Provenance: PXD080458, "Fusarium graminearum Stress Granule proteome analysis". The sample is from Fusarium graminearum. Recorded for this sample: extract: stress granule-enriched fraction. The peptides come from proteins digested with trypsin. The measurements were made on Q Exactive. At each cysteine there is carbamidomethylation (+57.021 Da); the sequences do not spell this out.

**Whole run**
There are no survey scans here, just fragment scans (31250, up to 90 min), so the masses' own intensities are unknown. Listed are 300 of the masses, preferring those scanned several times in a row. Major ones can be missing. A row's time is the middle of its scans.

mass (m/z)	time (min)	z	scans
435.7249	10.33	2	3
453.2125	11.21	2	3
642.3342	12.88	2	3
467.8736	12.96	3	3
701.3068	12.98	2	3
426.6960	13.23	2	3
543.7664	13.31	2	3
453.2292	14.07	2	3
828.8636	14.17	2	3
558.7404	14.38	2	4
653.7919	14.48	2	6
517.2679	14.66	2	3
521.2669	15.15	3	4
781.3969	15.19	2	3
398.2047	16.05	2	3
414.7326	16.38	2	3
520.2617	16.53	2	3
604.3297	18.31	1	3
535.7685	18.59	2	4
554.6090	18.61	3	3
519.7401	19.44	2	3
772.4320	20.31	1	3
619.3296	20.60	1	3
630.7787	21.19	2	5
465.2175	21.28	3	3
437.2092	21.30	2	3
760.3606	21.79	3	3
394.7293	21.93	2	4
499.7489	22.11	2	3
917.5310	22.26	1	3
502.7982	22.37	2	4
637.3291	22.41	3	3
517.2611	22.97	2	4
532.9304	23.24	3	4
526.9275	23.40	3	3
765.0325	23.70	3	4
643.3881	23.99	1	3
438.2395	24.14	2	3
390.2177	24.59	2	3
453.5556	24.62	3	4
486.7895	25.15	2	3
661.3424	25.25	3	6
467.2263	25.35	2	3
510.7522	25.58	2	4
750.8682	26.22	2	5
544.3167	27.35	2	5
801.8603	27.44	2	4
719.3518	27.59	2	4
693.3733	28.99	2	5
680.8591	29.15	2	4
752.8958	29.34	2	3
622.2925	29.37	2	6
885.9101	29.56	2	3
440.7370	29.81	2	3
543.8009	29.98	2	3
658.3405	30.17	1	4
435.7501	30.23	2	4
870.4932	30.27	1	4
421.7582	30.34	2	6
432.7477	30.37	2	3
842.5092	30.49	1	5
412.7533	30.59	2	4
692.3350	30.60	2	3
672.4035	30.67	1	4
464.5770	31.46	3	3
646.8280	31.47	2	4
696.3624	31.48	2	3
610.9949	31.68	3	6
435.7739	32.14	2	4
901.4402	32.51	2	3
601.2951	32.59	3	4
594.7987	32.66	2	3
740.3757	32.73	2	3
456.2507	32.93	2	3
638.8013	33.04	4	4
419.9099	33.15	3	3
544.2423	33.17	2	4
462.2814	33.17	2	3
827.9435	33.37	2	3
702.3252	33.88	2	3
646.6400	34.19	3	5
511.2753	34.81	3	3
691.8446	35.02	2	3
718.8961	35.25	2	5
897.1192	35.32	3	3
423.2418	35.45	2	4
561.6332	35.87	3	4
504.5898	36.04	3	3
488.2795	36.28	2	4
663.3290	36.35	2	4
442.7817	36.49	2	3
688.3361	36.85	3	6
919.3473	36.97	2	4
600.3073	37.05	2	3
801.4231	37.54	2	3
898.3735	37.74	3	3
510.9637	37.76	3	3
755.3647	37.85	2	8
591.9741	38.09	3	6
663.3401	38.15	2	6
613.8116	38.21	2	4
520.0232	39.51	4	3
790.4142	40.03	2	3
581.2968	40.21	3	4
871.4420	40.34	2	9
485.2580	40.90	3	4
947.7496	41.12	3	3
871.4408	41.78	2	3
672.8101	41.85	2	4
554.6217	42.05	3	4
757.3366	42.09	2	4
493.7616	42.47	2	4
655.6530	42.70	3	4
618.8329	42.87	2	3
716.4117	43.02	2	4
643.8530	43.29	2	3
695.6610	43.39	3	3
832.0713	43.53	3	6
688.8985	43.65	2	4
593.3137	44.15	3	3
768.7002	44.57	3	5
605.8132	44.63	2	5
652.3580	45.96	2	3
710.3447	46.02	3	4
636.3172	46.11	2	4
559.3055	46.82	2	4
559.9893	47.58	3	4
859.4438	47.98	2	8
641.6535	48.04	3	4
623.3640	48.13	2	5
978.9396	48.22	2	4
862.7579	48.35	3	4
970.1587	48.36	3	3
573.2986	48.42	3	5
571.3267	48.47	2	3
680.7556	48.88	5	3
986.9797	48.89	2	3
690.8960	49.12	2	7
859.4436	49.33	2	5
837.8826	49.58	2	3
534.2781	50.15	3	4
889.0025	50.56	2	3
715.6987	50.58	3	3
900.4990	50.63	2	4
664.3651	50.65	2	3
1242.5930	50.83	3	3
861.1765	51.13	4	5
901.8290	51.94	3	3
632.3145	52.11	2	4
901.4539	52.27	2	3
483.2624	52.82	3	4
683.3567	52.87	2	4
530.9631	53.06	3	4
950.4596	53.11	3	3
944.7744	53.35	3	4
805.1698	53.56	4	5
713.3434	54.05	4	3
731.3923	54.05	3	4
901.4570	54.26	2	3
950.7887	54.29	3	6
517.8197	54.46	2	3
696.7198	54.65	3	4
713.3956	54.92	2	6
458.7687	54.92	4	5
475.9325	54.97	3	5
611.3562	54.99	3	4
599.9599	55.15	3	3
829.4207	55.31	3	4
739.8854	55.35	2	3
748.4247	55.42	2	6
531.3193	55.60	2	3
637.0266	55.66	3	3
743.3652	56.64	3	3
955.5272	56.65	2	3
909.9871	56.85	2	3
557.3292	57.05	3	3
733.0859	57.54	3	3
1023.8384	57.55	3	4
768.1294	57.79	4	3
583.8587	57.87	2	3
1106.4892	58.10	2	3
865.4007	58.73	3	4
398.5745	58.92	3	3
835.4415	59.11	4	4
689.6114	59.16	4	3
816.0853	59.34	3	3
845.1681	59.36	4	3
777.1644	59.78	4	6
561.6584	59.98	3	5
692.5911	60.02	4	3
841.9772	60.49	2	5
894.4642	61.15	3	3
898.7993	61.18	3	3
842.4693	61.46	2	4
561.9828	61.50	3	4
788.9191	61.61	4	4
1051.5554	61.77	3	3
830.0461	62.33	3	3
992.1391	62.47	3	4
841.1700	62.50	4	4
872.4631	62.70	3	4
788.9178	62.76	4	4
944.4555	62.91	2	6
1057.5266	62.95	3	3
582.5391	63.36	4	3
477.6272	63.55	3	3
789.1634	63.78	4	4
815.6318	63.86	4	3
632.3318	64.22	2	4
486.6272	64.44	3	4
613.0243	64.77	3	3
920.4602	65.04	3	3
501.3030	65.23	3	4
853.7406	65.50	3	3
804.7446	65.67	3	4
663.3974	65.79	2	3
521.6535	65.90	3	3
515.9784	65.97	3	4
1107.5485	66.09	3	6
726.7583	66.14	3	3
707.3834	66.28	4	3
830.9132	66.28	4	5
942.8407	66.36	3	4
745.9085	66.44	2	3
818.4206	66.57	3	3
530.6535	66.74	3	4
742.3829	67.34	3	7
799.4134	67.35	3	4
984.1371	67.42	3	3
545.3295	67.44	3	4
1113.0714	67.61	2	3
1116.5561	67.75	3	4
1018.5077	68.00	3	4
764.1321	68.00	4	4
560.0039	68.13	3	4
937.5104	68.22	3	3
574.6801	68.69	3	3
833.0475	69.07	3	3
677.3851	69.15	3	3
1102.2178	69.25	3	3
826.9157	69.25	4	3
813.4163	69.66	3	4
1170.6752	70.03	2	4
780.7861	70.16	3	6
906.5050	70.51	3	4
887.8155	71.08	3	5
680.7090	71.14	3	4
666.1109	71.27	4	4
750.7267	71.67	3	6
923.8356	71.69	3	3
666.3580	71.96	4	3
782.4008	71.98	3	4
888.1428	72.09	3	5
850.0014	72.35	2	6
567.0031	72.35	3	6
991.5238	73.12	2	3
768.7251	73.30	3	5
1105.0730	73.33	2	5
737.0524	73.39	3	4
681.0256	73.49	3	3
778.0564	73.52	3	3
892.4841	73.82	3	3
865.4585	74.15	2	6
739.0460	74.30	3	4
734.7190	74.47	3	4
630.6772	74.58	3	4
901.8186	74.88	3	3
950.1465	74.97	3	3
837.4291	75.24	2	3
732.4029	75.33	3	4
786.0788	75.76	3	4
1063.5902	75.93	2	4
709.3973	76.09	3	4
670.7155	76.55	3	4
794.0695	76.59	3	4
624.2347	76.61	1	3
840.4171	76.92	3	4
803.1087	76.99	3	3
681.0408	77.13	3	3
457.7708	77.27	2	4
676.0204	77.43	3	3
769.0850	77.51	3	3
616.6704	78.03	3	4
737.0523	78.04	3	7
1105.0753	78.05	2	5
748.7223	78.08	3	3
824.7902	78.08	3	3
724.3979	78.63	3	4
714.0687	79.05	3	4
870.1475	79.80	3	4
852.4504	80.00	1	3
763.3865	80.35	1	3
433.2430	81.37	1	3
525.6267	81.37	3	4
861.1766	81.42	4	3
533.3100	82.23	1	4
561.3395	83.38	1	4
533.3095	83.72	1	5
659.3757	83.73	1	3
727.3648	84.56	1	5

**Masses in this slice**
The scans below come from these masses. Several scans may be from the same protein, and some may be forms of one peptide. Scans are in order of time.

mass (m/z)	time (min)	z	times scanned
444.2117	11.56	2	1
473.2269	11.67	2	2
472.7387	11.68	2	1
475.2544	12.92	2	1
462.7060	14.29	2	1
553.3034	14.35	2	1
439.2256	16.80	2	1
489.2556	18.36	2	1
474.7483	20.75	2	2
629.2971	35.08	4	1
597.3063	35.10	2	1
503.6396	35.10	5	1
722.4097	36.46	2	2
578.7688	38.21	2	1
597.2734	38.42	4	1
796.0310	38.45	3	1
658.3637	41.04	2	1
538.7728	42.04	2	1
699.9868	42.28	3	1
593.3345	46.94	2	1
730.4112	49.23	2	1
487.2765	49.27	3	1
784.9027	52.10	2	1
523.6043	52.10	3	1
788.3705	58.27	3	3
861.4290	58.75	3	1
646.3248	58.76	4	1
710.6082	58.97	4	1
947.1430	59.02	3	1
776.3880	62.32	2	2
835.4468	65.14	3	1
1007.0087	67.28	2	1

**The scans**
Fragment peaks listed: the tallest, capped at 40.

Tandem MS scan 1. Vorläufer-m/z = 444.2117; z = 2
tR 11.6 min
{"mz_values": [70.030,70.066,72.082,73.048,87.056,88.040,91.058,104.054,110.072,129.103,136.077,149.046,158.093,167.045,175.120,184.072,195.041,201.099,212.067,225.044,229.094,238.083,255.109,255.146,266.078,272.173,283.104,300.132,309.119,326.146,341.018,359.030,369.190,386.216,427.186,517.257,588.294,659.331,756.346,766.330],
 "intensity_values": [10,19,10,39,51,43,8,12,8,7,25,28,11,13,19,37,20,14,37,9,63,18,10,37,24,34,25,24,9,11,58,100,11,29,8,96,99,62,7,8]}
Proposed peptides:
  NNAAMNPR (99%)
What each peak is: 70.07 immonium P | 87.06 a_1 | 104.05 immonium M | 158.09 y_1-17 | 175.12 y_1 | 201.10 a_2 | 212.07 b_2-17 | 229.09 b_2 | 255.15 y_2-17 | 272.17 y_2 | 283.10 b_3-17 | 300.13 b_3 | 369.19 y_3-17 | 386.22 y_3 | 517.26 y_4 | 588.29 y_5 | 659.33 y_6 | 756.35 y_7-17

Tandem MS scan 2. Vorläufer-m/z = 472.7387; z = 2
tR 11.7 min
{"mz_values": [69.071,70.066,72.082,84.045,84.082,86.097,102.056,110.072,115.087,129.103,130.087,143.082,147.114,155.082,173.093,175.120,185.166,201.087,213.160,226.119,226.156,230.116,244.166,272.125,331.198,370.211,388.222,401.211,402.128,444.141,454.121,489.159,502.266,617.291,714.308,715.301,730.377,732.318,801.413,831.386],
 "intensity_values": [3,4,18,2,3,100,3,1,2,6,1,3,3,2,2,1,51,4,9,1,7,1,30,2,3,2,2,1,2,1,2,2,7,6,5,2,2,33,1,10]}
Proposed peptides:
  IVDDNGSPK (99%)
What each peak is: 70.07 immonium P | 72.08 immonium V | 84.08 immonium K-17 | 86.10 immonium L/I | 129.10 y_1-18 | 130.09 y_1-17 | 147.11 y_1 | 185.17 a_2 | 213.16 b_2 | 226.16 y_2-18 | 244.17 y_2 | 331.20 y_3 | 370.21 y_4-18 | 388.22 y_4 | 402.13 int. DDNG | 502.27 y_5 | 617.29 y_6 | 714.31 y_7-18 | 732.32 y_7 | 831.39 y_8

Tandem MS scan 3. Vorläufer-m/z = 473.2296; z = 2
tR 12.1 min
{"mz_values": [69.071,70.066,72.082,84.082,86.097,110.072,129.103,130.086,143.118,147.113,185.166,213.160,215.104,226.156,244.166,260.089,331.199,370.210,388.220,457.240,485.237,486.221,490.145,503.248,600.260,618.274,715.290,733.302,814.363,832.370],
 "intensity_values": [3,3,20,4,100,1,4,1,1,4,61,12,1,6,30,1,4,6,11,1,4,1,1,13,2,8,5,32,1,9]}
Against scan 2, this peptide measures about 0.98 Da heavier. Shared peaks include that scan's b_2, y_1, y_2, y_3 and y_4. Moved by the same mass: scan 2's y_5 to 503.25, y_6 to 618.27, y_7 to 733.30, y_8 to 832.37.
Proposed peptides:
  IVDDN(deam)GSPK (99%)
What each peak is: 70.07 immonium P | 72.08 immonium V | 84.08 immonium K-17 | 86.10 immonium L/I | 129.10 y_1-18 | 130.09 y_1-17 | 147.11 y_1 | 185.17 a_2 | 213.16 b_2 | 215.10 int. VD | 226.16 y_2-18 | 244.17 y_2 | 260.09 int. N(deam)GS | 331.20 y_3 | 370.21 y_4-18 | 388.22 y_4 | 485.24 y_5-18 | 486.22 y_5-17 | 503.25 y_5 | 600.26 y_6-18 | 618.27 y_6 | 715.29 y_7-18 | 733.30 y_7 | 814.36 y_8-18 | 832.37 y_8

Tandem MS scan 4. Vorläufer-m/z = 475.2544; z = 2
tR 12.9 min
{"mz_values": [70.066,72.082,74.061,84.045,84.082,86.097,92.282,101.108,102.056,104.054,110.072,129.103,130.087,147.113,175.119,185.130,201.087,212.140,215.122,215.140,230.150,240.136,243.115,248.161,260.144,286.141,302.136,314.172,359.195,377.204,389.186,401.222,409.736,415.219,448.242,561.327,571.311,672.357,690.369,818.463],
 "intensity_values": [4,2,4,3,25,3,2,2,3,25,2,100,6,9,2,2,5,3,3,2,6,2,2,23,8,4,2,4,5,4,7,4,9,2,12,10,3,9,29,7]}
Proposed peptides:
  MKEIAETK (99%)
What each peak is: 74.06 immonium T | 84.05 immonium E-18 | 84.08 immonium K-17 | 86.10 immonium L/I | 101.11 immonium K | 102.06 immonium E | 104.05 immonium M | 129.10 y_1-18 | 130.09 y_1-17 | 147.11 y_1 | 185.13 int. IA | 201.09 int. AE | 230.15 y_2-18 | 243.12 b_2-17 | 248.16 y_2 | 260.14 b_2 | 302.14 int. AET | 314.17 int. EIA | 359.20 y_3-18 | 377.20 y_3 | 389.19 b_3 | 401.22 y_7-17^2 | 409.74 y_7^2 | 415.22 int. IAET | 448.24 y_4 | 561.33 y_5 | 672.36 y_6-18 | 690.37 y_6 | 818.46 y_7

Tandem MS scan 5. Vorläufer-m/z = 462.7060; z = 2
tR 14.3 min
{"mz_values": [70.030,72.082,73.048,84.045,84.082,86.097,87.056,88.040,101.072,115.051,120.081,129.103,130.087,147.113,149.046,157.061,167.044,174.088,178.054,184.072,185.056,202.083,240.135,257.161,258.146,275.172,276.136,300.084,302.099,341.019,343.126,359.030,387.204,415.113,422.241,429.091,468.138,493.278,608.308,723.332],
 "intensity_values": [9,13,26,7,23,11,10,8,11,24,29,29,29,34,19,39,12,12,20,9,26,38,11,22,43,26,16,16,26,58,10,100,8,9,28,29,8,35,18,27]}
Proposed peptides:
  SNDDAFQK (99%)
What each peak is: 84.05 immonium Q-17 | 84.08 immonium K-17 | 87.06 immonium N | 88.04 immonium D | 101.07 immonium Q | 120.08 immonium F | 129.10 y_1-18 | 130.09 y_1-17 | 147.11 y_1 | 174.09 a_2 | 184.07 b_2-18 | 185.06 b_2-17 | 202.08 b_2 | 257.16 y_2-18 | 258.15 y_2-17 | 275.17 y_2 | 276.14 int. FQ | 300.08 b_3-17 | 302.10 int. DDA | 415.11 b_4-17 | 422.24 y_3 | 493.28 y_4 | 608.31 y_5 | 723.33 y_6

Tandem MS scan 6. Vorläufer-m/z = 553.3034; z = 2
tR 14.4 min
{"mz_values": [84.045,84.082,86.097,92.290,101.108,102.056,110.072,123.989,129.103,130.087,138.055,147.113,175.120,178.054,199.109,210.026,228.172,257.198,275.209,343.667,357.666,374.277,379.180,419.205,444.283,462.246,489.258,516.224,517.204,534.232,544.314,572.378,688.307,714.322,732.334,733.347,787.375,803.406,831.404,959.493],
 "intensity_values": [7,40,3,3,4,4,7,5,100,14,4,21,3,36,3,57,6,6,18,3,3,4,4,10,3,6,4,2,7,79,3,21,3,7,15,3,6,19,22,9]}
Proposed peptides:
  RFDDPTVKK (99%)
What each peak is: 84.08 immonium K-17 | 101.11 immonium K | 129.10 y_1-18 | 130.09 y_1-17 | 147.11 y_1 | 199.11 int. PT | 228.17 int. VK | 257.20 y_2-18 | 275.21 y_2 | 357.67 b_6-18^2 | 374.28 y_3 | 419.21 b_3 | 516.22 b_4-18 | 517.20 b_4-17 | 534.23 b_4 | 572.38 y_5 | 714.32 b_6-18 | 732.33 b_6 | 803.41 a_7 | 831.40 b_7 | 959.49 b_8

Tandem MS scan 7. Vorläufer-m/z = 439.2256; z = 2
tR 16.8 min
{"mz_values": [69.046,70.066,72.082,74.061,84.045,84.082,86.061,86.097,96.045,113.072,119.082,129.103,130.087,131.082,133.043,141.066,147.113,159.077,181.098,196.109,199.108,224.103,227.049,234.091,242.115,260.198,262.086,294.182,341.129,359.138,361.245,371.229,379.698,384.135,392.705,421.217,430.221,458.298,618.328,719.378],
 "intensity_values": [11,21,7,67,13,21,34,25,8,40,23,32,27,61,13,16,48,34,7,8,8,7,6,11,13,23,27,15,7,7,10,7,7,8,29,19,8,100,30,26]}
Proposed peptides:
  GTTCPTLK (99%)
What each peak is: 70.07 immonium P | 74.06 immonium T | 84.08 immonium K-17 | 86.10 immonium L/I | 129.10 y_1-18 | 130.09 y_1-17 | 131.08 a_2 | 133.04 immonium C(cam) | 141.07 b_2-18 | 147.11 y_1 | 159.08 b_2 | 181.10 int. PT-18 | 199.11 int. PT | 234.09 int. TC-28 | 242.12 b_3-18 | 260.20 y_2 | 262.09 int. TC | 341.13 int. TCP-18 | 359.14 int. TCP | 361.25 y_3 | 430.22 p-18^2 | 458.30 y_4 | 618.33 y_5 | 719.38 y_6

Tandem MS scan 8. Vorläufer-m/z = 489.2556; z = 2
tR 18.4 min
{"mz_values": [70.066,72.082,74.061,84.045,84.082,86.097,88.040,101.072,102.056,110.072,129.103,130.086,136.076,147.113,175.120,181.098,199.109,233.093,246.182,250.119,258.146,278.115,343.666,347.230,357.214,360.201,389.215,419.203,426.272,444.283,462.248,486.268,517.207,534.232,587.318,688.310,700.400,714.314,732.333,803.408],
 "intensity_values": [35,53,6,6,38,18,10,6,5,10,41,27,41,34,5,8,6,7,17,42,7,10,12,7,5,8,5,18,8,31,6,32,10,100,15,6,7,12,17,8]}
Relative to scan 6, this peptide measures about 128.10 Da lighter. Shared peaks include that scan's b_3, b_4, b_6 and y_1. Shifted by that mass: scan 6's y_3 to 246.18 (y_2 here), y_5 to 444.28 (y_4 here).
Proposed peptides:
  RFDDPTVK (99%)
What each peak is: 70.07 immonium P | 72.08 immonium V | 74.06 immonium T | 84.08 immonium K-17 | 88.04 immonium D | 129.10 y_1-18 | 130.09 y_1-17 | 147.11 y_1 | 181.10 int. PT-18 | 199.11 int. PT | 246.18 y_2 | 347.23 y_3 | 419.20 b_3 | 426.27 y_4-18 | 444.28 y_4 | 517.21 b_4-17 | 534.23 b_4 | 732.33 b_6

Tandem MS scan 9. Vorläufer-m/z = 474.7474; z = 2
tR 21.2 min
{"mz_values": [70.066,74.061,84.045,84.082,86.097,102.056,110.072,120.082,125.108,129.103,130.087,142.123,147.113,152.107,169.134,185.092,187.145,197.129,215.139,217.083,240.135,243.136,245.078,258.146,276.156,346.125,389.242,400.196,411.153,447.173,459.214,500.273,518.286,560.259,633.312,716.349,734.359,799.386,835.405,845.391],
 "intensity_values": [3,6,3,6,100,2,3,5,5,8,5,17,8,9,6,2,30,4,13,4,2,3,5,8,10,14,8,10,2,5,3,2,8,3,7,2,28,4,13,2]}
Proposed peptides:
  LTTDEIEK (99%)
What each peak is: 74.06 immonium T | 84.05 immonium E-18 | 84.08 immonium K-17 | 86.10 immonium L/I | 102.06 immonium E | 129.10 y_1-18 | 130.09 y_1-17 | 147.11 y_1 | 187.15 a_2 | 197.13 b_2-18 | 215.14 b_2 | 217.08 int. TD | 243.14 int. EI | 245.08 int. DE | 258.15 y_2-18 | 276.16 y_2 | 346.13 int. TDE | 389.24 y_3 | 447.17 int. TTDE | 459.21 int. TDEI | 500.27 y_4-18 | 518.29 y_4 | 560.26 b_5 | 633.31 y_5 | 716.35 y_6-18 | 734.36 y_6 | 835.41 y_7

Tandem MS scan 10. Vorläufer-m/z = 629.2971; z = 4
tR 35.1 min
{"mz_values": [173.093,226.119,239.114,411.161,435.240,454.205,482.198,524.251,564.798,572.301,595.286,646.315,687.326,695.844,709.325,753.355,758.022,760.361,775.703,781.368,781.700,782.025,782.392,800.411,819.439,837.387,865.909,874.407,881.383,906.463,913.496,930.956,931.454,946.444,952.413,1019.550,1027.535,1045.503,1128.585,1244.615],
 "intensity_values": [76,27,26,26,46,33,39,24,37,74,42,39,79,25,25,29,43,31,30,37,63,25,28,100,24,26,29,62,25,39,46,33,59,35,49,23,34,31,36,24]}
Proposed peptides:
  ATAGDTHLGGQDFDTNLLDHCKK (99%)
What each peak is: 173.09 b_2 | 226.12 b_3-18 | 239.11 int. TH | 411.16 int. GDTH | 435.24 y_3 | 564.80 y_9^2 | 572.30 y_4 | 687.33 y_5 | 695.84 y_11^2 | 753.36 y_12^2 | 781.37 y_21^3 | 781.70 y_21^3 iso1 | 800.41 y_6 | 837.39 y_14-17^2 | 874.41 y_15^2 | 913.50 y_7 | 930.96 y_16^2 | 931.45 y_16^2 iso1 | 1027.54 y_8 | 1128.59 y_9

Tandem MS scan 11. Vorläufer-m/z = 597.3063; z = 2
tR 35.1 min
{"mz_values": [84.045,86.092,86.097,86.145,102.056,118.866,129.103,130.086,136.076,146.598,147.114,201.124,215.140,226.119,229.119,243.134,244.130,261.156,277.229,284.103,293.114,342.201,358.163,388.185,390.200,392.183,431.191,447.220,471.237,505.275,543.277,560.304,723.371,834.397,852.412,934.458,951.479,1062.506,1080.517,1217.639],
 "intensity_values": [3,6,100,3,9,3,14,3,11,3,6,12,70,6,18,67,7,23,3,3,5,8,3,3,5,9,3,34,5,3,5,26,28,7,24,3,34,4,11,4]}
Proposed peptides:
  IEVEYLGENK (99%)
What each peak is: 84.05 immonium E-18 | 86.10 immonium L/I | 102.06 immonium E | 129.10 y_1-18 | 130.09 y_1-17 | 136.08 immonium Y | 147.11 y_1 | 201.12 int. EV-28 | 215.14 a_2 | 229.12 int. EV | 243.13 b_2 | 244.13 y_2-17 | 261.16 y_2 | 293.11 int. EY | 342.20 b_3 | 358.16 int. EVE | 390.20 y_3 | 392.18 int. VEY | 447.22 y_4 | 471.24 b_4 | 543.28 y_5-17 | 560.30 y_5 | 723.37 y_6 | 834.40 y_7-18 | 852.41 y_7 | 934.46 y_8-17 | 951.48 y_8 | 1062.51 y_9-18 | 1080.52 y_9

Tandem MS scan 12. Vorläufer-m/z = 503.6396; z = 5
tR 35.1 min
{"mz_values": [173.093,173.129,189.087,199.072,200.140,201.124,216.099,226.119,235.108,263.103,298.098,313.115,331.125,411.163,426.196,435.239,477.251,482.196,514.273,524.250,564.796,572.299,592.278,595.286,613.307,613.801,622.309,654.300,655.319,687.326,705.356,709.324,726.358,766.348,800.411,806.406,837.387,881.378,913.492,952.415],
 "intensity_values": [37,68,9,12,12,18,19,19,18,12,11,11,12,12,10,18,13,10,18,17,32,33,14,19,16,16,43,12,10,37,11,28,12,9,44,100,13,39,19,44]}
Same neutral mass as scan 10, at another charge and at about the same time. Recurring here: that scan's b_2, y_3, y_4, y_5, y_6, y_7 and y_9^2.
Proposed peptides:
  ATAGDTHLGGQDFDTNLLDHCKK (90%)
What each peak is: 173.09 b_2 | 226.12 b_3-18 | 313.12 int. DTN-18 | 331.13 int. DTN | 411.16 int. GDTH | 426.20 int. HCK | 435.24 y_3 | 514.27 y_8^2 | 564.80 y_9^2 | 572.30 y_4 | 613.31 y_10-18^2 | 613.80 y_10-17^2 | 622.31 y_10^2 | 687.33 y_5 | 800.41 y_6 | 837.39 y_14-17^2 | 913.49 y_7

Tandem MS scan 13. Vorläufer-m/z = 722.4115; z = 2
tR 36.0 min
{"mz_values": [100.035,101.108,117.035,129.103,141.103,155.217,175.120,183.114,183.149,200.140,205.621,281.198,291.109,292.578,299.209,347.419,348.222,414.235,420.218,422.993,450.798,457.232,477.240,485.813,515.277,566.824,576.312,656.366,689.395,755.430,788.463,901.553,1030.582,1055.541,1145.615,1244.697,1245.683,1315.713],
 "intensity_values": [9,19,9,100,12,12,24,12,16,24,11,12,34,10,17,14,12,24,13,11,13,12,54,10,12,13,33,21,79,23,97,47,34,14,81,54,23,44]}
Proposed peptides:
  KAVDEIVLVGGSTR (99%)
What each peak is: 101.11 a_1 | 175.12 y_1 | 183.11 b_2-17 | 200.14 b_2 | 281.20 b_3-18 | 299.21 b_3 | 414.24 b_4 | 420.22 y_4 | 457.23 int. VDEI | 477.24 y_5 | 576.31 y_6 | 656.37 b_6 | 689.40 y_7 | 755.43 b_7 | 788.46 y_8 | 901.55 y_9 | 1030.58 y_10 | 1145.62 y_11 | 1244.70 y_12 | 1315.71 y_13

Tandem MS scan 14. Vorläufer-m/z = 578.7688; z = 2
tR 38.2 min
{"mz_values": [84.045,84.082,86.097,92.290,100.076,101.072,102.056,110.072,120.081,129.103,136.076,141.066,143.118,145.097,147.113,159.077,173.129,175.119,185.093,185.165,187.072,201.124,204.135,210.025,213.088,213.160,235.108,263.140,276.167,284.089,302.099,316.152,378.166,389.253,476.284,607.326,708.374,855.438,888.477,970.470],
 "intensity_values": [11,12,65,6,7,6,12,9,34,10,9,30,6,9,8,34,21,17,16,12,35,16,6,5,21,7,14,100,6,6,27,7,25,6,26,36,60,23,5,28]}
Proposed peptides:
  GEDFTMSITR (99%)
What each peak is: 84.05 immonium E-18 | 86.10 immonium L/I | 102.06 immonium E | 120.08 immonium F | 159.08 a_2 | 173.13 int. SI-28 | 175.12 y_1 | 187.07 b_2 | 201.12 int. SI | 276.17 y_2 | 284.09 b_3-18 | 302.10 b_3 | 389.25 y_3 | 476.28 y_4 | 607.33 y_5 | 708.37 y_6 | 855.44 y_7 | 970.47 y_8

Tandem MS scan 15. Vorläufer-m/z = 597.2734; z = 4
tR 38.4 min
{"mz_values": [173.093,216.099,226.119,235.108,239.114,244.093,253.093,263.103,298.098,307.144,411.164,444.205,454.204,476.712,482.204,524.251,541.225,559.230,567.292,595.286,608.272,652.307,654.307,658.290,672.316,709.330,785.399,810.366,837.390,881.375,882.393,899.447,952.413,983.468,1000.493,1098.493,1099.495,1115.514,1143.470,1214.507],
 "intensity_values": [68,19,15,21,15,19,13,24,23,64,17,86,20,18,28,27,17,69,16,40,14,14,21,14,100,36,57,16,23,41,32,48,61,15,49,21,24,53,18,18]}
Relative to scan 10, this peptide measures about 128.09 Da lighter. The peaks in common include scan 10's b_2. Shifted by that mass: that scan's y_3 to 307.14 (y_2 here), y_4 to 444.21 (y_3 here), y_5 to 559.23 (y_4 here), y_6 to 672.32 (y_5 here), y_7 to 785.40 (y_6 here).
Proposed peptides:
  ATAGDTHLGGQDFDTNLLDHCK (90%)
What each peak is: 173.09 b_2 | 216.10 int. TN | 226.12 b_3-18 | 235.11 int. DF-28 | 239.11 int. TH | 244.09 int. QD | 253.09 int. DH | 263.10 int. DF | 298.10 int. HC | 307.14 y_2 | 411.16 int. GDTH | 444.21 y_3 | 541.23 y_4-18 | 559.23 y_4 | 654.31 y_5-18 | 672.32 y_5 | 785.40 y_6 | 810.37 y_14^2 | 899.45 y_7 | 983.47 y_8-17 | 1000.49 y_8 | 1098.49 y_9-17 | 1099.50 y_9-17 iso1 | 1115.51 y_9

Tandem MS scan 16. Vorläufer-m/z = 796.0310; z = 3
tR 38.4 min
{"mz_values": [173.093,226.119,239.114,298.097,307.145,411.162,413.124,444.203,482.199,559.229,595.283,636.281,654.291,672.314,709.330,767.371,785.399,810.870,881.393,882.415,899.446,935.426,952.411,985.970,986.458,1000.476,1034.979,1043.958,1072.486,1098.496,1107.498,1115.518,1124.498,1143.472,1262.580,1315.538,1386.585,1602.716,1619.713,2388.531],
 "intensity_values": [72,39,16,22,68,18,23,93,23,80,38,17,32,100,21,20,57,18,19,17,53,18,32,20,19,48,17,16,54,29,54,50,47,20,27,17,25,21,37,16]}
Same neutral mass as scan 15, in a different charge state and at about the same time. The peaks in common include scan 15's y_2, y_3, y_4, y_5, y_6, y_7, y_8 and y_9.
Proposed peptides:
  ATAGDTHLGGQDFDTNLLDHCK (99%)
What each peak is: 173.09 b_2 | 226.12 b_3-18 | 239.11 int. TH | 298.10 int. HC | 307.15 y_2 | 411.16 int. GDTH | 413.12 int. DHC | 444.20 y_3 | 559.23 y_4 | 636.28 b_13^2 | 654.29 b_7 | 672.31 y_5 | 767.37 b_8 | 785.40 y_6 | 882.42 y_7-17 | 899.45 y_7 | 935.43 y_16^2 | 985.97 y_17^2 | 1000.48 y_8 | 1098.50 y_9-17 | 1107.50 y_20^2 | 1115.52 y_9 | 1124.50 b_12 | 1262.58 y_10 | 1386.59 b_14 | 1619.71 y_14

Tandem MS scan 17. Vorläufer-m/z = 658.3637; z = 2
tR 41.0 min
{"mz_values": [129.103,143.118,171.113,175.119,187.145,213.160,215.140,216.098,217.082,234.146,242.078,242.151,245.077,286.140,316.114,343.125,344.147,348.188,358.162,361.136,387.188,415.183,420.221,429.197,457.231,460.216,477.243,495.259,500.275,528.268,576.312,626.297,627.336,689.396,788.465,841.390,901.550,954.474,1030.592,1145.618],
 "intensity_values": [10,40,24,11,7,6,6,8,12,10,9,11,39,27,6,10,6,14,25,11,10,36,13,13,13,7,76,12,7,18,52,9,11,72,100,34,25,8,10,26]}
Relative to scan 13, the neutral mass is about 128.10 Da lighter. Recurring here: that scan's y_4, y_5, y_6, y_7, y_8, y_9, y_10 and y_11. Shifted by that mass: scan 13's b_3 to 171.11 (b_2 here), b_4 to 286.14 (b_3 here), b_6 to 528.27 (b_5 here), b_7 to 627.34 (b_6 here).
Proposed peptides:
  AVDEIVLVGGSTR (99%)
What each peak is: 143.12 a_2 | 171.11 b_2 | 175.12 y_1 | 213.16 int. IV | 217.08 int. DE-28 | 245.08 int. DE | 286.14 b_3 | 344.15 int. VDE | 358.16 int. DEI | 387.19 a_4 | 415.18 b_4 | 420.22 y_4 | 457.23 int. VDEI | 460.22 y_5-17 | 477.24 y_5 | 500.28 a_5 | 528.27 b_5 | 576.31 y_6 | 627.34 b_6 | 689.40 y_7 | 788.47 y_8 | 901.55 y_9 | 1030.59 y_10 | 1145.62 y_11

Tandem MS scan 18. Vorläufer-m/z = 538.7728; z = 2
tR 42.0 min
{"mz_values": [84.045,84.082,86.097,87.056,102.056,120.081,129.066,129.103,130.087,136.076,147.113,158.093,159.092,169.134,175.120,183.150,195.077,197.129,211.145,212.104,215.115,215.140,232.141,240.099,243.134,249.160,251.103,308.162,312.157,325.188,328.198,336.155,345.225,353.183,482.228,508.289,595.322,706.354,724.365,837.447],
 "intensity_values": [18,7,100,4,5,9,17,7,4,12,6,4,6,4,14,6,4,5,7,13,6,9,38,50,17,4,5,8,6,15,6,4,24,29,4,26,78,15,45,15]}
Proposed peptides:
  (pyro)-QQLESYIGR (99%)
What each peak is: 84.05 a_1 | 86.10 immonium L/I | 102.06 immonium E | 136.08 immonium Y | 158.09 y_1-17 | 175.12 y_1 | 212.10 a_2 | 215.12 y_2-17 | 215.14 int. LE-28 | 232.14 y_2 | 240.10 b_2 | 243.13 int. LE | 251.10 int. SY | 325.19 a_3 | 328.20 y_3-17 | 336.16 b_3-17 | 345.23 y_3 | 353.18 b_3 | 482.23 b_4 | 508.29 y_4 | 595.32 y_5 | 706.35 y_6-18 | 724.37 y_6 | 837.45 y_7

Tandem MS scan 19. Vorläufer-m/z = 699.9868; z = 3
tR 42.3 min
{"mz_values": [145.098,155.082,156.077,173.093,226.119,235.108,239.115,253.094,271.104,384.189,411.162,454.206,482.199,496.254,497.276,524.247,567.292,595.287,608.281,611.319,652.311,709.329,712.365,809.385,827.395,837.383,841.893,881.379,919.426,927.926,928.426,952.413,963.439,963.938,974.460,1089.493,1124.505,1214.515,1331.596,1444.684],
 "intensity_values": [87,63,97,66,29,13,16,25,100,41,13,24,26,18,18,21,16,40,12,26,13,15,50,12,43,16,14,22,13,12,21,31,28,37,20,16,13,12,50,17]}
Relative to scan 15, the neutral mass is about 288.13 Da lighter. Shared peaks include that scan's b_2. Moved by the same mass: scan 15's y_3 to 156.08 (y_1 here), y_4 to 271.10 (y_2 here), y_5 to 384.19 (y_3 here), y_6 to 497.28 (y_4 here), y_7 to 611.32 (y_5 here).
Proposed peptides:
  ATAGDTHLGGQDFDTNLLDH (99%)
What each peak is: 145.10 a_2 | 155.08 b_2-18 | 156.08 y_1 | 173.09 b_2 | 226.12 b_3-18 | 239.12 int. TH | 253.09 y_2-18 | 271.10 y_2 | 384.19 y_3 | 411.16 int. GDTH | 497.28 y_4 | 611.32 y_5 | 712.37 y_6 | 809.39 y_7-18 | 827.40 y_7 | 841.89 y_15^2 | 927.93 y_17^2 | 928.43 y_17^2 iso1 | 963.44 y_18^2 | 963.94 y_18^2 iso1 | 974.46 y_8 | 1089.49 y_9 | 1124.51 b_12 | 1331.60 y_12 | 1444.68 y_13

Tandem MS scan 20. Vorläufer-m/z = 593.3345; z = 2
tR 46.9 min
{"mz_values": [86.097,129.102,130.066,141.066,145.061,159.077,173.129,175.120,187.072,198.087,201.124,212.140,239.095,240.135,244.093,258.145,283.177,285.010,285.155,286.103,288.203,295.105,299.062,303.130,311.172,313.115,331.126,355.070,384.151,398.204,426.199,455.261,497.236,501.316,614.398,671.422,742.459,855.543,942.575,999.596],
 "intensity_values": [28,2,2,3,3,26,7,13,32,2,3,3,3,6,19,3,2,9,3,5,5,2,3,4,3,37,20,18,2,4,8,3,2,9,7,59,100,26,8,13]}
Proposed peptides:
  DAGSIAGLNVLR (99%)
What each peak is: 86.10 immonium L/I | 145.06 int. GS | 159.08 a_2 | 173.13 int. SI-28 | 175.12 y_1 | 187.07 b_2 | 201.12 int. SI | 240.14 int. GSI-18 | 244.09 b_3 | 258.15 int. GSI | 285.16 int. GLN | 288.20 y_2 | 303.13 a_4 | 313.12 b_4-18 | 331.13 b_4 | 426.20 b_5-18 | 497.24 b_6-18 | 501.32 y_4 | 614.40 y_5 | 671.42 y_6 | 742.46 y_7 | 855.54 y_8 | 942.58 y_9 | 999.60 y_10

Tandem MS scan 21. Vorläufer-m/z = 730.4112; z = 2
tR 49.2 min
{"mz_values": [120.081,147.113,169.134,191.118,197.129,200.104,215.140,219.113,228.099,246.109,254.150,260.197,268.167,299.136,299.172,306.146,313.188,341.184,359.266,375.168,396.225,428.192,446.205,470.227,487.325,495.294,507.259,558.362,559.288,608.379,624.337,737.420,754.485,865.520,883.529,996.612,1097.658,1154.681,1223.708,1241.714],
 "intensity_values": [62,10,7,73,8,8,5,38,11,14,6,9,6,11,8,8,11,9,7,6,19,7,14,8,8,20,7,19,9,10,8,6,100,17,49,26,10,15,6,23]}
Proposed peptides:
  AFSGTIEPVAQVLK (99%)
What each peak is: 120.08 immonium F | 147.11 y_1 | 169.13 int. PV-28 | 191.12 a_2 | 197.13 int. PV | 200.10 int. AQ | 215.14 int. TI | 219.11 b_2 | 228.10 int. SGT-18 | 246.11 int. SGT | 260.20 y_2 | 268.17 int. PVA | 299.17 int. VAQ | 306.15 b_3 | 359.27 y_3 | 396.23 int. PVAQ | 446.21 b_5-18 | 487.33 y_4 | 495.29 int. PVAQV | 558.36 y_5 | 559.29 b_6-18 | 608.38 int. PVAQVL | 754.49 y_7 | 865.52 y_8-18 | 883.53 y_8 | 996.61 y_9 | 1097.66 y_10 | 1154.68 y_11 | 1223.71 y_12-18 | 1241.71 y_12

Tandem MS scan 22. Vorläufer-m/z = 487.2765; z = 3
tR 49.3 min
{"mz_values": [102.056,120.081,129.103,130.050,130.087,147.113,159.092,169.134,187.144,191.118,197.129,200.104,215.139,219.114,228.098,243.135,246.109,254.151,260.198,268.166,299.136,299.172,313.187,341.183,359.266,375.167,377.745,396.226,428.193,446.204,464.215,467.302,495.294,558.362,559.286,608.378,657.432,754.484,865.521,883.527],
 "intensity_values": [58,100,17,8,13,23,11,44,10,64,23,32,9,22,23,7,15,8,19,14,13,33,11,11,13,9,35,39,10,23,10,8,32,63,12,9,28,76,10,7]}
The same neutral mass as scan 21, in a different charge state and at about the same time. Recurring here: that scan's b_2, y_1, y_2, y_3, y_5, y_7 and y_8.
Proposed peptides:
  AFSGTIEPVAQVLK (99%)
What each peak is: 102.06 immonium E | 120.08 immonium F | 129.10 y_1-18 | 130.09 y_1-17 | 147.11 y_1 | 169.13 int. PV-28 | 187.14 int. TI-28 | 191.12 a_2 | 197.13 int. PV | 200.10 int. AQ | 215.14 int. TI | 219.11 b_2 | 228.10 int. SGT-18 | 243.14 int. IE | 246.11 int. SGT | 260.20 y_2 | 268.17 int. PVA | 299.17 int. VAQ | 359.27 y_3 | 377.75 y_7^2 | 396.23 int. PVAQ | 446.20 b_5-18 | 464.22 b_5 | 495.29 int. PVAQV | 558.36 y_5 | 559.29 b_6-18 | 608.38 int. PVAQVL | 657.43 y_6 | 754.48 y_7 | 865.52 y_8-18 | 883.53 y_8

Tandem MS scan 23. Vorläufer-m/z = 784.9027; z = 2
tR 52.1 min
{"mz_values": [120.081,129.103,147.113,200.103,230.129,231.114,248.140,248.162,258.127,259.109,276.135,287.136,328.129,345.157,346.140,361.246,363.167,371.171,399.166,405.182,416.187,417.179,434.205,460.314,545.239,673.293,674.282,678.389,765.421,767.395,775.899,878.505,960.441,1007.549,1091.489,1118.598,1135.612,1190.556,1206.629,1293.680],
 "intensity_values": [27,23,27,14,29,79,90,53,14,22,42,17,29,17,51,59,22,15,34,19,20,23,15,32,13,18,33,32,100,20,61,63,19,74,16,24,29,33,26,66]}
Proposed peptides:
  QFSAQEISSMVLTK (99%)
What each peak is: 120.08 immonium F | 129.10 y_1-18 | 147.11 y_1 | 200.10 int. AQ | 248.14 a_2 | 248.16 y_2 | 258.13 b_2-18 | 259.11 b_2-17 | 276.14 b_2 | 287.14 int. SAQ | 345.16 b_3-18 | 346.14 b_3-17 | 361.25 y_3 | 363.17 b_3 | 405.18 int. SSMV | 417.18 b_4-17 | 434.21 b_4 | 460.31 y_4 | 545.24 b_5-17 | 673.29 b_6-18 | 674.28 b_6-17 | 678.39 y_6 | 765.42 y_7 | 775.90 p-18^2 | 878.51 y_8 | 960.44 b_9-18 | 1007.55 y_9 | 1091.49 b_10-18 | 1135.61 y_10 | 1190.56 b_11-18 | 1293.68 y_12

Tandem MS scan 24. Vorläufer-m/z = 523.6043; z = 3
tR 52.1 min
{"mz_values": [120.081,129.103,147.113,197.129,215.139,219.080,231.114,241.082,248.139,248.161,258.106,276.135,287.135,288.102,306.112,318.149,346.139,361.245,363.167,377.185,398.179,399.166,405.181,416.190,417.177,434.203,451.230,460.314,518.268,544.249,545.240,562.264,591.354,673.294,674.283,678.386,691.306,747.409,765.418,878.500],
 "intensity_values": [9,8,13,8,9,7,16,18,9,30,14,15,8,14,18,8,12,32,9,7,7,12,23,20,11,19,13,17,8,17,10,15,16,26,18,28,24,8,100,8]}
Same neutral mass as scan 23, in a different charge state and at about the same time. Shared peaks include that scan's b_4, y_1, y_2, y_3, y_4, y_6, y_7 and y_8.
Proposed peptides:
  QFSAQEISSMVLTK (99%)
What each peak is: 120.08 immonium F | 129.10 y_1-18 | 147.11 y_1 | 197.13 int. LT-18 | 215.14 int. LT | 219.08 int. SM | 248.14 a_2 | 248.16 y_2 | 276.14 b_2 | 287.14 int. SAQ | 288.10 int. SSM-18 | 306.11 int. SSM | 318.15 int. SMV | 346.14 b_3-17 | 361.25 y_3 | 363.17 b_3 | 405.18 int. SSMV | 416.19 b_4-18 | 417.18 b_4-17 | 434.20 b_4 | 460.31 y_4 | 544.25 b_5-18 | 545.24 b_5-17 | 562.26 b_5 | 591.35 y_5 | 673.29 b_6-18 | 674.28 b_6-17 | 678.39 y_6 | 691.31 b_6 | 747.41 y_7-18 | 765.42 y_7 | 878.50 y_8

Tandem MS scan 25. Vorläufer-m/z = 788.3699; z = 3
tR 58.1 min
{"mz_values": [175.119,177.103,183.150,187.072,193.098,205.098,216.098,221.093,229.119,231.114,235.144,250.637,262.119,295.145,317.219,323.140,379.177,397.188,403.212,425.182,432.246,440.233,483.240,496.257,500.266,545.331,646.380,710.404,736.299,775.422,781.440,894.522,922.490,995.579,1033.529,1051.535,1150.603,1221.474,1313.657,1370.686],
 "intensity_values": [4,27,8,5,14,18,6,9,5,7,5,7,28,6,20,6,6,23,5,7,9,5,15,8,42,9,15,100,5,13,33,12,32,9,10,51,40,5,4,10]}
Proposed peptides:
  TNCEDNTSLGEFTLAPIPPMR (90%)
What each peak is: 175.12 y_1 | 216.10 b_2 | 250.64 y_4^2 | 403.21 y_3 | 483.24 y_4-17 | 500.27 y_4 | 710.40 y_6 | 781.44 y_7 | 894.52 y_8 | 995.58 y_9 | 1221.47 b_11

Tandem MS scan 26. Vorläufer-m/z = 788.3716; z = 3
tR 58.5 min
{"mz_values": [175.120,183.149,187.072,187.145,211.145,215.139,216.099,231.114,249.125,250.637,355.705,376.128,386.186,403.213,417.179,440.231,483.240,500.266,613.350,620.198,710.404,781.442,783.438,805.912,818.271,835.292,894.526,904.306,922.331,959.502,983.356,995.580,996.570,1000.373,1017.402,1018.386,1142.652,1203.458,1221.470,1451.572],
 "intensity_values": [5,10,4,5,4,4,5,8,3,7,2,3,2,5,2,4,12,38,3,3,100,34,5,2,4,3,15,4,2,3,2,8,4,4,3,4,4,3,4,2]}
The same precursor as scan 25 and at about the same time. Recurring here: that scan's y_1, y_3, y_4, y_4^2, y_6, y_7, y_8 and y_9.
Proposed peptides:
  TNCEDNTSLGEFTLAPIPPMR (99%)
What each peak is: 175.12 y_1 | 183.15 int. PI-28 | 187.07 int. GE | 187.15 int. TL-28 | 211.15 int. PI | 215.14 int. TL | 216.10 b_2 | 231.11 int. FT-18 | 249.13 int. FT | 250.64 y_4^2 | 355.71 y_6^2 | 376.13 b_3 | 386.19 y_3-17 | 403.21 y_3 | 483.24 y_4-17 | 500.27 y_4 | 613.35 y_5 | 620.20 b_5 | 710.40 y_6 | 781.44 y_7 | 818.27 b_7-17 | 835.29 b_7 | 894.53 y_8 | 904.31 b_8-18 | 922.33 b_8 | 995.58 y_9 | 1017.40 b_9-18 | 1018.39 b_9-17 | 1142.65 y_10 | 1203.46 b_11-18 | 1221.47 b_11 | 1451.57 b_13-18

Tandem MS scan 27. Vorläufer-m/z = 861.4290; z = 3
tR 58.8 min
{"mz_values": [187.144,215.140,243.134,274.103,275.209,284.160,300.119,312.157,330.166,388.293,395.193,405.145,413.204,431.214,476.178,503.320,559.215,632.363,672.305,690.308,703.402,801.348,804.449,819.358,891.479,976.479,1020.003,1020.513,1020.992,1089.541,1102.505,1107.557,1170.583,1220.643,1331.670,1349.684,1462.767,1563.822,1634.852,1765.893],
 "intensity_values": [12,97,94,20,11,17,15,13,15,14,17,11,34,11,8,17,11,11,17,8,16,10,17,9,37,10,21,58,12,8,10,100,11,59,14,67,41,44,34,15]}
Proposed peptides:
  IESTISDAMATLEISESTAEDLKK (99%)
What each peak is: 215.14 a_2 | 243.13 b_2 | 274.10 int. SDA | 275.21 y_2 | 312.16 b_3-18 | 330.17 b_3 | 388.29 y_3 | 405.15 int. SDAM | 413.20 b_4-18 | 431.21 b_4 | 503.32 y_4 | 632.36 y_5 | 703.40 y_6 | 804.45 y_7 | 891.48 y_8 | 976.48 y_18^2 | 1020.00 y_19^2 | 1089.54 y_10-18 | 1102.51 b_11-18 | 1107.56 y_10 | 1170.58 y_22^2 | 1220.64 y_11 | 1331.67 y_12-18 | 1349.68 y_12 | 1462.77 y_13 | 1563.82 y_14 | 1634.85 y_15 | 1765.89 y_16

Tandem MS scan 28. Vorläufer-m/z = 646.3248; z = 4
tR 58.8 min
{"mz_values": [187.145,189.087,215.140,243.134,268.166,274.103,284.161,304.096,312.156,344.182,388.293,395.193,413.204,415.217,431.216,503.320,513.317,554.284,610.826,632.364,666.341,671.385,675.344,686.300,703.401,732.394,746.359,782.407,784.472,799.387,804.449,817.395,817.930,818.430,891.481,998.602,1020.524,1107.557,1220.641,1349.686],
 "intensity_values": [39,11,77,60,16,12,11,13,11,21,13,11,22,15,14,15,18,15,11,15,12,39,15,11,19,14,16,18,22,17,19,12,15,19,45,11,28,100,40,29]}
The same neutral mass as scan 27, in a different charge state and at about the same time. The peaks in common include that scan's y_4, y_5, y_6, y_7, y_8, y_10, y_11 and y_12.
Proposed peptides:
  IESTISDAMATLEISESTAEDLKK (99%)
What each peak is: 189.09 int. ST | 215.14 a_2 | 243.13 b_2 | 274.10 int. SDA | 312.16 b_3-18 | 344.18 int. TLE | 388.29 y_3 | 413.20 b_4-18 | 415.22 int. ATLE | 431.22 b_4 | 503.32 y_4 | 554.28 y_10^2 | 610.83 y_11^2 | 632.36 y_5 | 666.34 y_12-18^2 | 675.34 y_12^2 | 703.40 y_6 | 746.36 b_7 | 782.41 y_14^2 | 799.39 b_8-18 | 804.45 y_7 | 817.40 b_8 | 817.93 y_15^2 | 818.43 y_15^2 iso1 | 891.48 y_8 | 1020.52 y_9 | 1107.56 y_10 | 1220.64 y_11 | 1349.69 y_12

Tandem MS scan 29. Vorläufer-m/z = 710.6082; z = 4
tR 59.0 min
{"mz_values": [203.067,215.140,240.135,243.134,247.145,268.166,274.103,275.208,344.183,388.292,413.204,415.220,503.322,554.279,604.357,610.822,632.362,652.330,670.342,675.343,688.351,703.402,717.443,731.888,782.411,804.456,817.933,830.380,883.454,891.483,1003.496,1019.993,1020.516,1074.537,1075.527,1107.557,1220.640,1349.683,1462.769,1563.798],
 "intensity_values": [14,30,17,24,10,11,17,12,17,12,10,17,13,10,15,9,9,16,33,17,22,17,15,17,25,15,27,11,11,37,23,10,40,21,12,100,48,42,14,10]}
Compared with scan 28, the neutral mass is about 257.13 Da heavier. Recurring here: that scan's y_10, y_10^2, y_11, y_11^2, y_12, y_12^2, y_14^2 and y_15^2. Shifted by that mass: scan 28's b_4 to 688.35 (b_6 here), b_7 to 1003.50 (b_9 here), b_8 to 1074.54 (b_10 here).
Proposed peptides:
  EKIESTISDAMATLEISESTAEDLKK (99%)
What each peak is: 203.07 int. SD | 215.14 int. TI | 240.14 b_2-18 | 243.13 int. IE | 274.10 int. SDA | 275.21 y_2 | 344.18 int. TLE | 388.29 y_3 | 415.22 int. ATLE | 503.32 y_4 | 554.28 y_10^2 | 610.82 y_11^2 | 632.36 y_5 | 670.34 b_6-18 | 675.34 y_12^2 | 688.35 b_6 | 703.40 y_6 | 731.89 y_13^2 | 782.41 y_14^2 | 804.46 y_7 | 817.93 y_15^2 | 883.45 y_16^2 | 891.48 y_8 | 1003.50 b_9 | 1019.99 y_19^2 | 1020.52 y_9 | 1074.54 b_10 | 1107.56 y_10 | 1220.64 y_11 | 1349.68 y_12 | 1462.77 y_13 | 1563.80 y_14

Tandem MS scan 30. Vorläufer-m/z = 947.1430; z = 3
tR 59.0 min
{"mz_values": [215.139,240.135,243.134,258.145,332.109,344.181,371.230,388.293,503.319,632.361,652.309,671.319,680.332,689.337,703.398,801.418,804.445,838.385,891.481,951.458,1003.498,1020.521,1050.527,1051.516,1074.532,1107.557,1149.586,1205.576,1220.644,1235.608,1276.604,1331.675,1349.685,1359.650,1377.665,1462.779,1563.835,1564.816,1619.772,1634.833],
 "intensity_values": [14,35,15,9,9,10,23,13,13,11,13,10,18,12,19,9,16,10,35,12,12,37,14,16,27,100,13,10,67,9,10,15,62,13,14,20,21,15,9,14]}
The same neutral mass as scan 29, at another charge and at about the same time. Shared peaks include that scan's y_6, y_7, y_8, y_9, y_10, y_11, y_12 and y_13.
Proposed peptides:
  EKIESTISDAMATLEISESTAEDLKK (99%)
What each peak is: 215.14 int. TI | 240.14 b_2-18 | 243.13 int. IE | 258.15 b_2 | 344.18 int. TLE | 371.23 b_3 | 388.29 y_3 | 503.32 y_4 | 632.36 y_5 | 671.32 b_6-17 | 680.33 b_13-18^2 | 689.34 b_13^2 | 703.40 y_6 | 804.45 y_7 | 891.48 y_8 | 1003.50 b_9 | 1020.52 y_9 | 1074.53 b_10 | 1107.56 y_10 | 1205.58 b_11 | 1220.64 y_11 | 1276.60 b_12 | 1331.68 y_12-18 | 1349.69 y_12 | 1359.65 b_13-18 | 1377.67 b_13 | 1462.78 y_13 | 1563.84 y_14 | 1619.77 b_15 | 1634.83 y_15

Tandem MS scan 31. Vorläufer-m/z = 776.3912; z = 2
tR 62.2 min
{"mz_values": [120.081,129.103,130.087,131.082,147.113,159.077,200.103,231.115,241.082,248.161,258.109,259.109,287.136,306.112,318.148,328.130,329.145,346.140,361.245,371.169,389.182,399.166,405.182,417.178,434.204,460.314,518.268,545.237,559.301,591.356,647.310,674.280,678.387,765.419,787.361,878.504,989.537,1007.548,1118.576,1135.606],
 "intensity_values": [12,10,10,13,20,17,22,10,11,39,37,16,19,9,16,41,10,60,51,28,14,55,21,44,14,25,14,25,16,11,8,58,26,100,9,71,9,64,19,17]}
Relative to scan 23, the neutral mass is about 17.02 Da lighter. The peaks in common include scan 23's y_2, y_3, y_4, y_6, y_7, y_8, y_9 and y_10. Shifted by that mass: scan 23's b_2 to 259.11, b_3 to 346.14, b_4 to 417.18.
Proposed peptides:
  (pyro)-QFSAQEISSMVLTK (99%)
What each peak is: 120.08 immonium F | 129.10 y_1-18 | 130.09 y_1-17 | 131.08 int. SA-28 | 147.11 y_1 | 159.08 int. SA | 200.10 int. AQ | 231.12 a_2 | 248.16 y_2 | 258.11 int. QE | 259.11 b_2 | 287.14 int. SAQ | 306.11 int. SSM | 318.15 a_3 | 328.13 b_3-18 | 329.15 int. AQE | 346.14 b_3 | 361.25 y_3 | 389.18 a_4 | 399.17 b_4-18 | 405.18 int. SSMV | 417.18 b_4 | 434.20 int. FSAQ | 460.31 y_4 | 545.24 b_5 | 559.30 y_10-18^2 | 591.36 y_5 | 674.28 b_6 | 678.39 y_6 | 765.42 y_7 | 787.36 b_7 | 878.50 y_8 | 989.54 y_9-18 | 1007.55 y_9 | 1118.58 y_10-17 | 1135.61 y_10

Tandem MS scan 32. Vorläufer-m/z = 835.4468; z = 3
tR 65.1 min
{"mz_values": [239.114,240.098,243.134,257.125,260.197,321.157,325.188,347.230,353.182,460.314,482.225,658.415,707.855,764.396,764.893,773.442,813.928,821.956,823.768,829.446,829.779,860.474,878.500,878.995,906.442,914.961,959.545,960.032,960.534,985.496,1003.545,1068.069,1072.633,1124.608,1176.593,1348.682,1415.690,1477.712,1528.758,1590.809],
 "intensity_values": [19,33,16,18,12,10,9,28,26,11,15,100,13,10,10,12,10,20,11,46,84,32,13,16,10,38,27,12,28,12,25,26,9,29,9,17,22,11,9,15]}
Proposed peptides:
  QQLESYIGRVEEIVSDPTLSLK (99%)
What each peak is: 239.11 b_2-18 | 240.10 b_2-17 | 243.13 int. LE | 257.13 b_2 | 260.20 y_2 | 347.23 y_3 | 353.18 b_3-17 | 460.31 y_4 | 482.23 b_4-17 | 658.42 y_6 | 707.86 b_12-18^2 | 764.40 b_13-18^2 | 764.89 b_13-17^2 | 773.44 y_7 | 813.93 b_14-18^2 | 821.96 y_15^2 | 829.45 p-18^3 | 829.78 p-17^3 | 860.47 y_8 | 878.50 y_16^2 | 879.00 y_16^2 iso1 | 914.96 b_16-18^2 | 959.55 y_9 | 960.03 y_17^2 | 1003.55 y_18^2 | 1068.07 y_19^2 | 1072.63 y_10 | 1124.61 y_20^2 | 1415.69 b_12-17 | 1528.76 b_13-17

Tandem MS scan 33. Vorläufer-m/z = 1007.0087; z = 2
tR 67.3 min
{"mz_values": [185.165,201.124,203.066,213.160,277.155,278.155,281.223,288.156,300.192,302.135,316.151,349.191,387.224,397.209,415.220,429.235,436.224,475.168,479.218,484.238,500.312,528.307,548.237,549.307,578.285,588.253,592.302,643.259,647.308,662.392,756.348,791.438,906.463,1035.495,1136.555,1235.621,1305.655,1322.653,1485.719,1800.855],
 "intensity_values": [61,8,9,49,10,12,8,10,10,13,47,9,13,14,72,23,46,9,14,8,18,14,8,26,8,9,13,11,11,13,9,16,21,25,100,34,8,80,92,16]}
Proposed peptides:
  VLSDTAGTTIGTSPYSDSLK (30%)
What each peak is: 185.17 a_2 | 213.16 b_2 | 300.19 b_3 | 316.15 int. LSD | 387.22 a_4 | 397.21 b_4-18 | 415.22 b_4 | 1800.86 y_18

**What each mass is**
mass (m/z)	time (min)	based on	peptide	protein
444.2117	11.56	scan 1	NNAAMNPR	non-chaperonin molecular chaperone ATPase (A0A2H3GBU1)
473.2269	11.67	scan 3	IVDDN(deam)GSPK	non-chaperonin molecular chaperone ATPase (A0A2H3GBU1)
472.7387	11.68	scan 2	IVDDNGSPK	non-chaperonin molecular chaperone ATPase (A0A2H3GBU1)
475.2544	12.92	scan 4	MKEIAETK	non-chaperonin molecular chaperone ATPase (A0A2H3GBU1)
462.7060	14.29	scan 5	SNDDAFQK	non-chaperonin molecular chaperone ATPase (A0A2H3GBU1)
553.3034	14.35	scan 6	RFDDPTVKK	non-chaperonin molecular chaperone ATPase (A0A2H3GBU1)
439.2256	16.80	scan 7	GTTCPTLK	non-chaperonin molecular chaperone ATPase (A0A2H3GBU1)
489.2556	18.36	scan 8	RFDDPTVK	non-chaperonin molecular chaperone ATPase (A0A2H3GBU1)
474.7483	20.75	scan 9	LTTDEIEK	non-chaperonin molecular chaperone ATPase (A0A2H3GBU1)
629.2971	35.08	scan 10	ATAGDTHLGGQDFDTNLLDHCKK	non-chaperonin molecular chaperone ATPase (A0A2H3GBU1)
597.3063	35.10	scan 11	IEVEYLGENK	non-chaperonin molecular chaperone ATPase (A0A2H3GBU1)
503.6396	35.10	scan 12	ATAGDTHLGGQDFDTNLLDHCKK	non-chaperonin molecular chaperone ATPase (A0A2H3GBU1)
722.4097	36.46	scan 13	KAVDEIVLVGGSTR	non-chaperonin molecular chaperone ATPase (A0A2H3GBU1)
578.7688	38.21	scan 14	GEDFTMSITR	non-chaperonin molecular chaperone ATPase (A0A2H3GBU1)
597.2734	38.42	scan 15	ATAGDTHLGGQDFDTNLLDHCK	non-chaperonin molecular chaperone ATPase (A0A2H3GBU1)
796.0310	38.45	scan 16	ATAGDTHLGGQDFDTNLLDHCK	non-chaperonin molecular chaperone ATPase (A0A2H3GBU1)
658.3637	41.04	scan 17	AVDEIVLVGGSTR	non-chaperonin molecular chaperone ATPase (A0A2H3GBU1)
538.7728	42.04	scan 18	(pyro)-QQLESYIGR	non-chaperonin molecular chaperone ATPase (A0A2H3GBU1)
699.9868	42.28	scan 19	ATAGDTHLGGQDFDTNLLDH	non-chaperonin molecular chaperone ATPase (A0A2H3GBU1)
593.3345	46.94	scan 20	DAGSIAGLNVLR	non-chaperonin molecular chaperone ATPase (A0A2H3GBU1)
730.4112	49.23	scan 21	AFSGTIEPVAQVLK	non-chaperonin molecular chaperone ATPase (A0A2H3GBU1)
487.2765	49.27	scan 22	AFSGTIEPVAQVLK	non-chaperonin molecular chaperone ATPase (A0A2H3GBU1)
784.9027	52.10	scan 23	QFSAQEISSMVLTK	non-chaperonin molecular chaperone ATPase (A0A2H3GBU1)
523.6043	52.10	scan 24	QFSAQEISSMVLTK	non-chaperonin molecular chaperone ATPase (A0A2H3GBU1)
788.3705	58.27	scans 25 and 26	TNCEDNTSLGEFTLAPIPPMR	non-chaperonin molecular chaperone ATPase (A0A2H3GBU1)
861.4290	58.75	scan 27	IESTISDAMATLEISESTAEDLKK	non-chaperonin molecular chaperone ATPase (A0A2H3GBU1)
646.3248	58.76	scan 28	IESTISDAMATLEISESTAEDLKK	non-chaperonin molecular chaperone ATPase (A0A2H3GBU1)
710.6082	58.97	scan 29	EKIESTISDAMATLEISESTAEDLKK	non-chaperonin molecular chaperone ATPase (A0A2H3GBU1)
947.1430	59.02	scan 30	EKIESTISDAMATLEISESTAEDLKK	non-chaperonin molecular chaperone ATPase (A0A2H3GBU1)
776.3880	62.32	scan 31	(pyro)-QFSAQEISSMVLTK	non-chaperonin molecular chaperone ATPase (A0A2H3GBU1)
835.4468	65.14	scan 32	QQLESYIGRVEEIVSDPTLSLK	non-chaperonin molecular chaperone ATPase (A0A2H3GBU1)
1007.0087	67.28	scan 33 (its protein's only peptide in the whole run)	VLSDTAGTTIGTSPYSDSLK (only a guess)	F-box domain-containing protein (A0A4E9EED3), if the peptide is right (rests on one peptide)

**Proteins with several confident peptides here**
- Scans 1, 2, 3, 4, 5, 6, 7, 8, 9, 10, 11, 12, 13, 14, 15, 16, 17, 18, 19, 20, 21, 22, 23, 24, 25, 26, 27, 28, 29, 30, 31 and 32: 23 peptides of non-chaperonin molecular chaperone ATPase (FUG_LOCUS257980, A0A2H3GBU1, Gibberella zeae). These scans cover residues 60-67, 80-88, 97-137, 163-174, 225-247, 294-303, 313-326, 333-346, 422-429, 453-473, 515-522, 532-539, 545-566 and 573-598 of its 614 residues.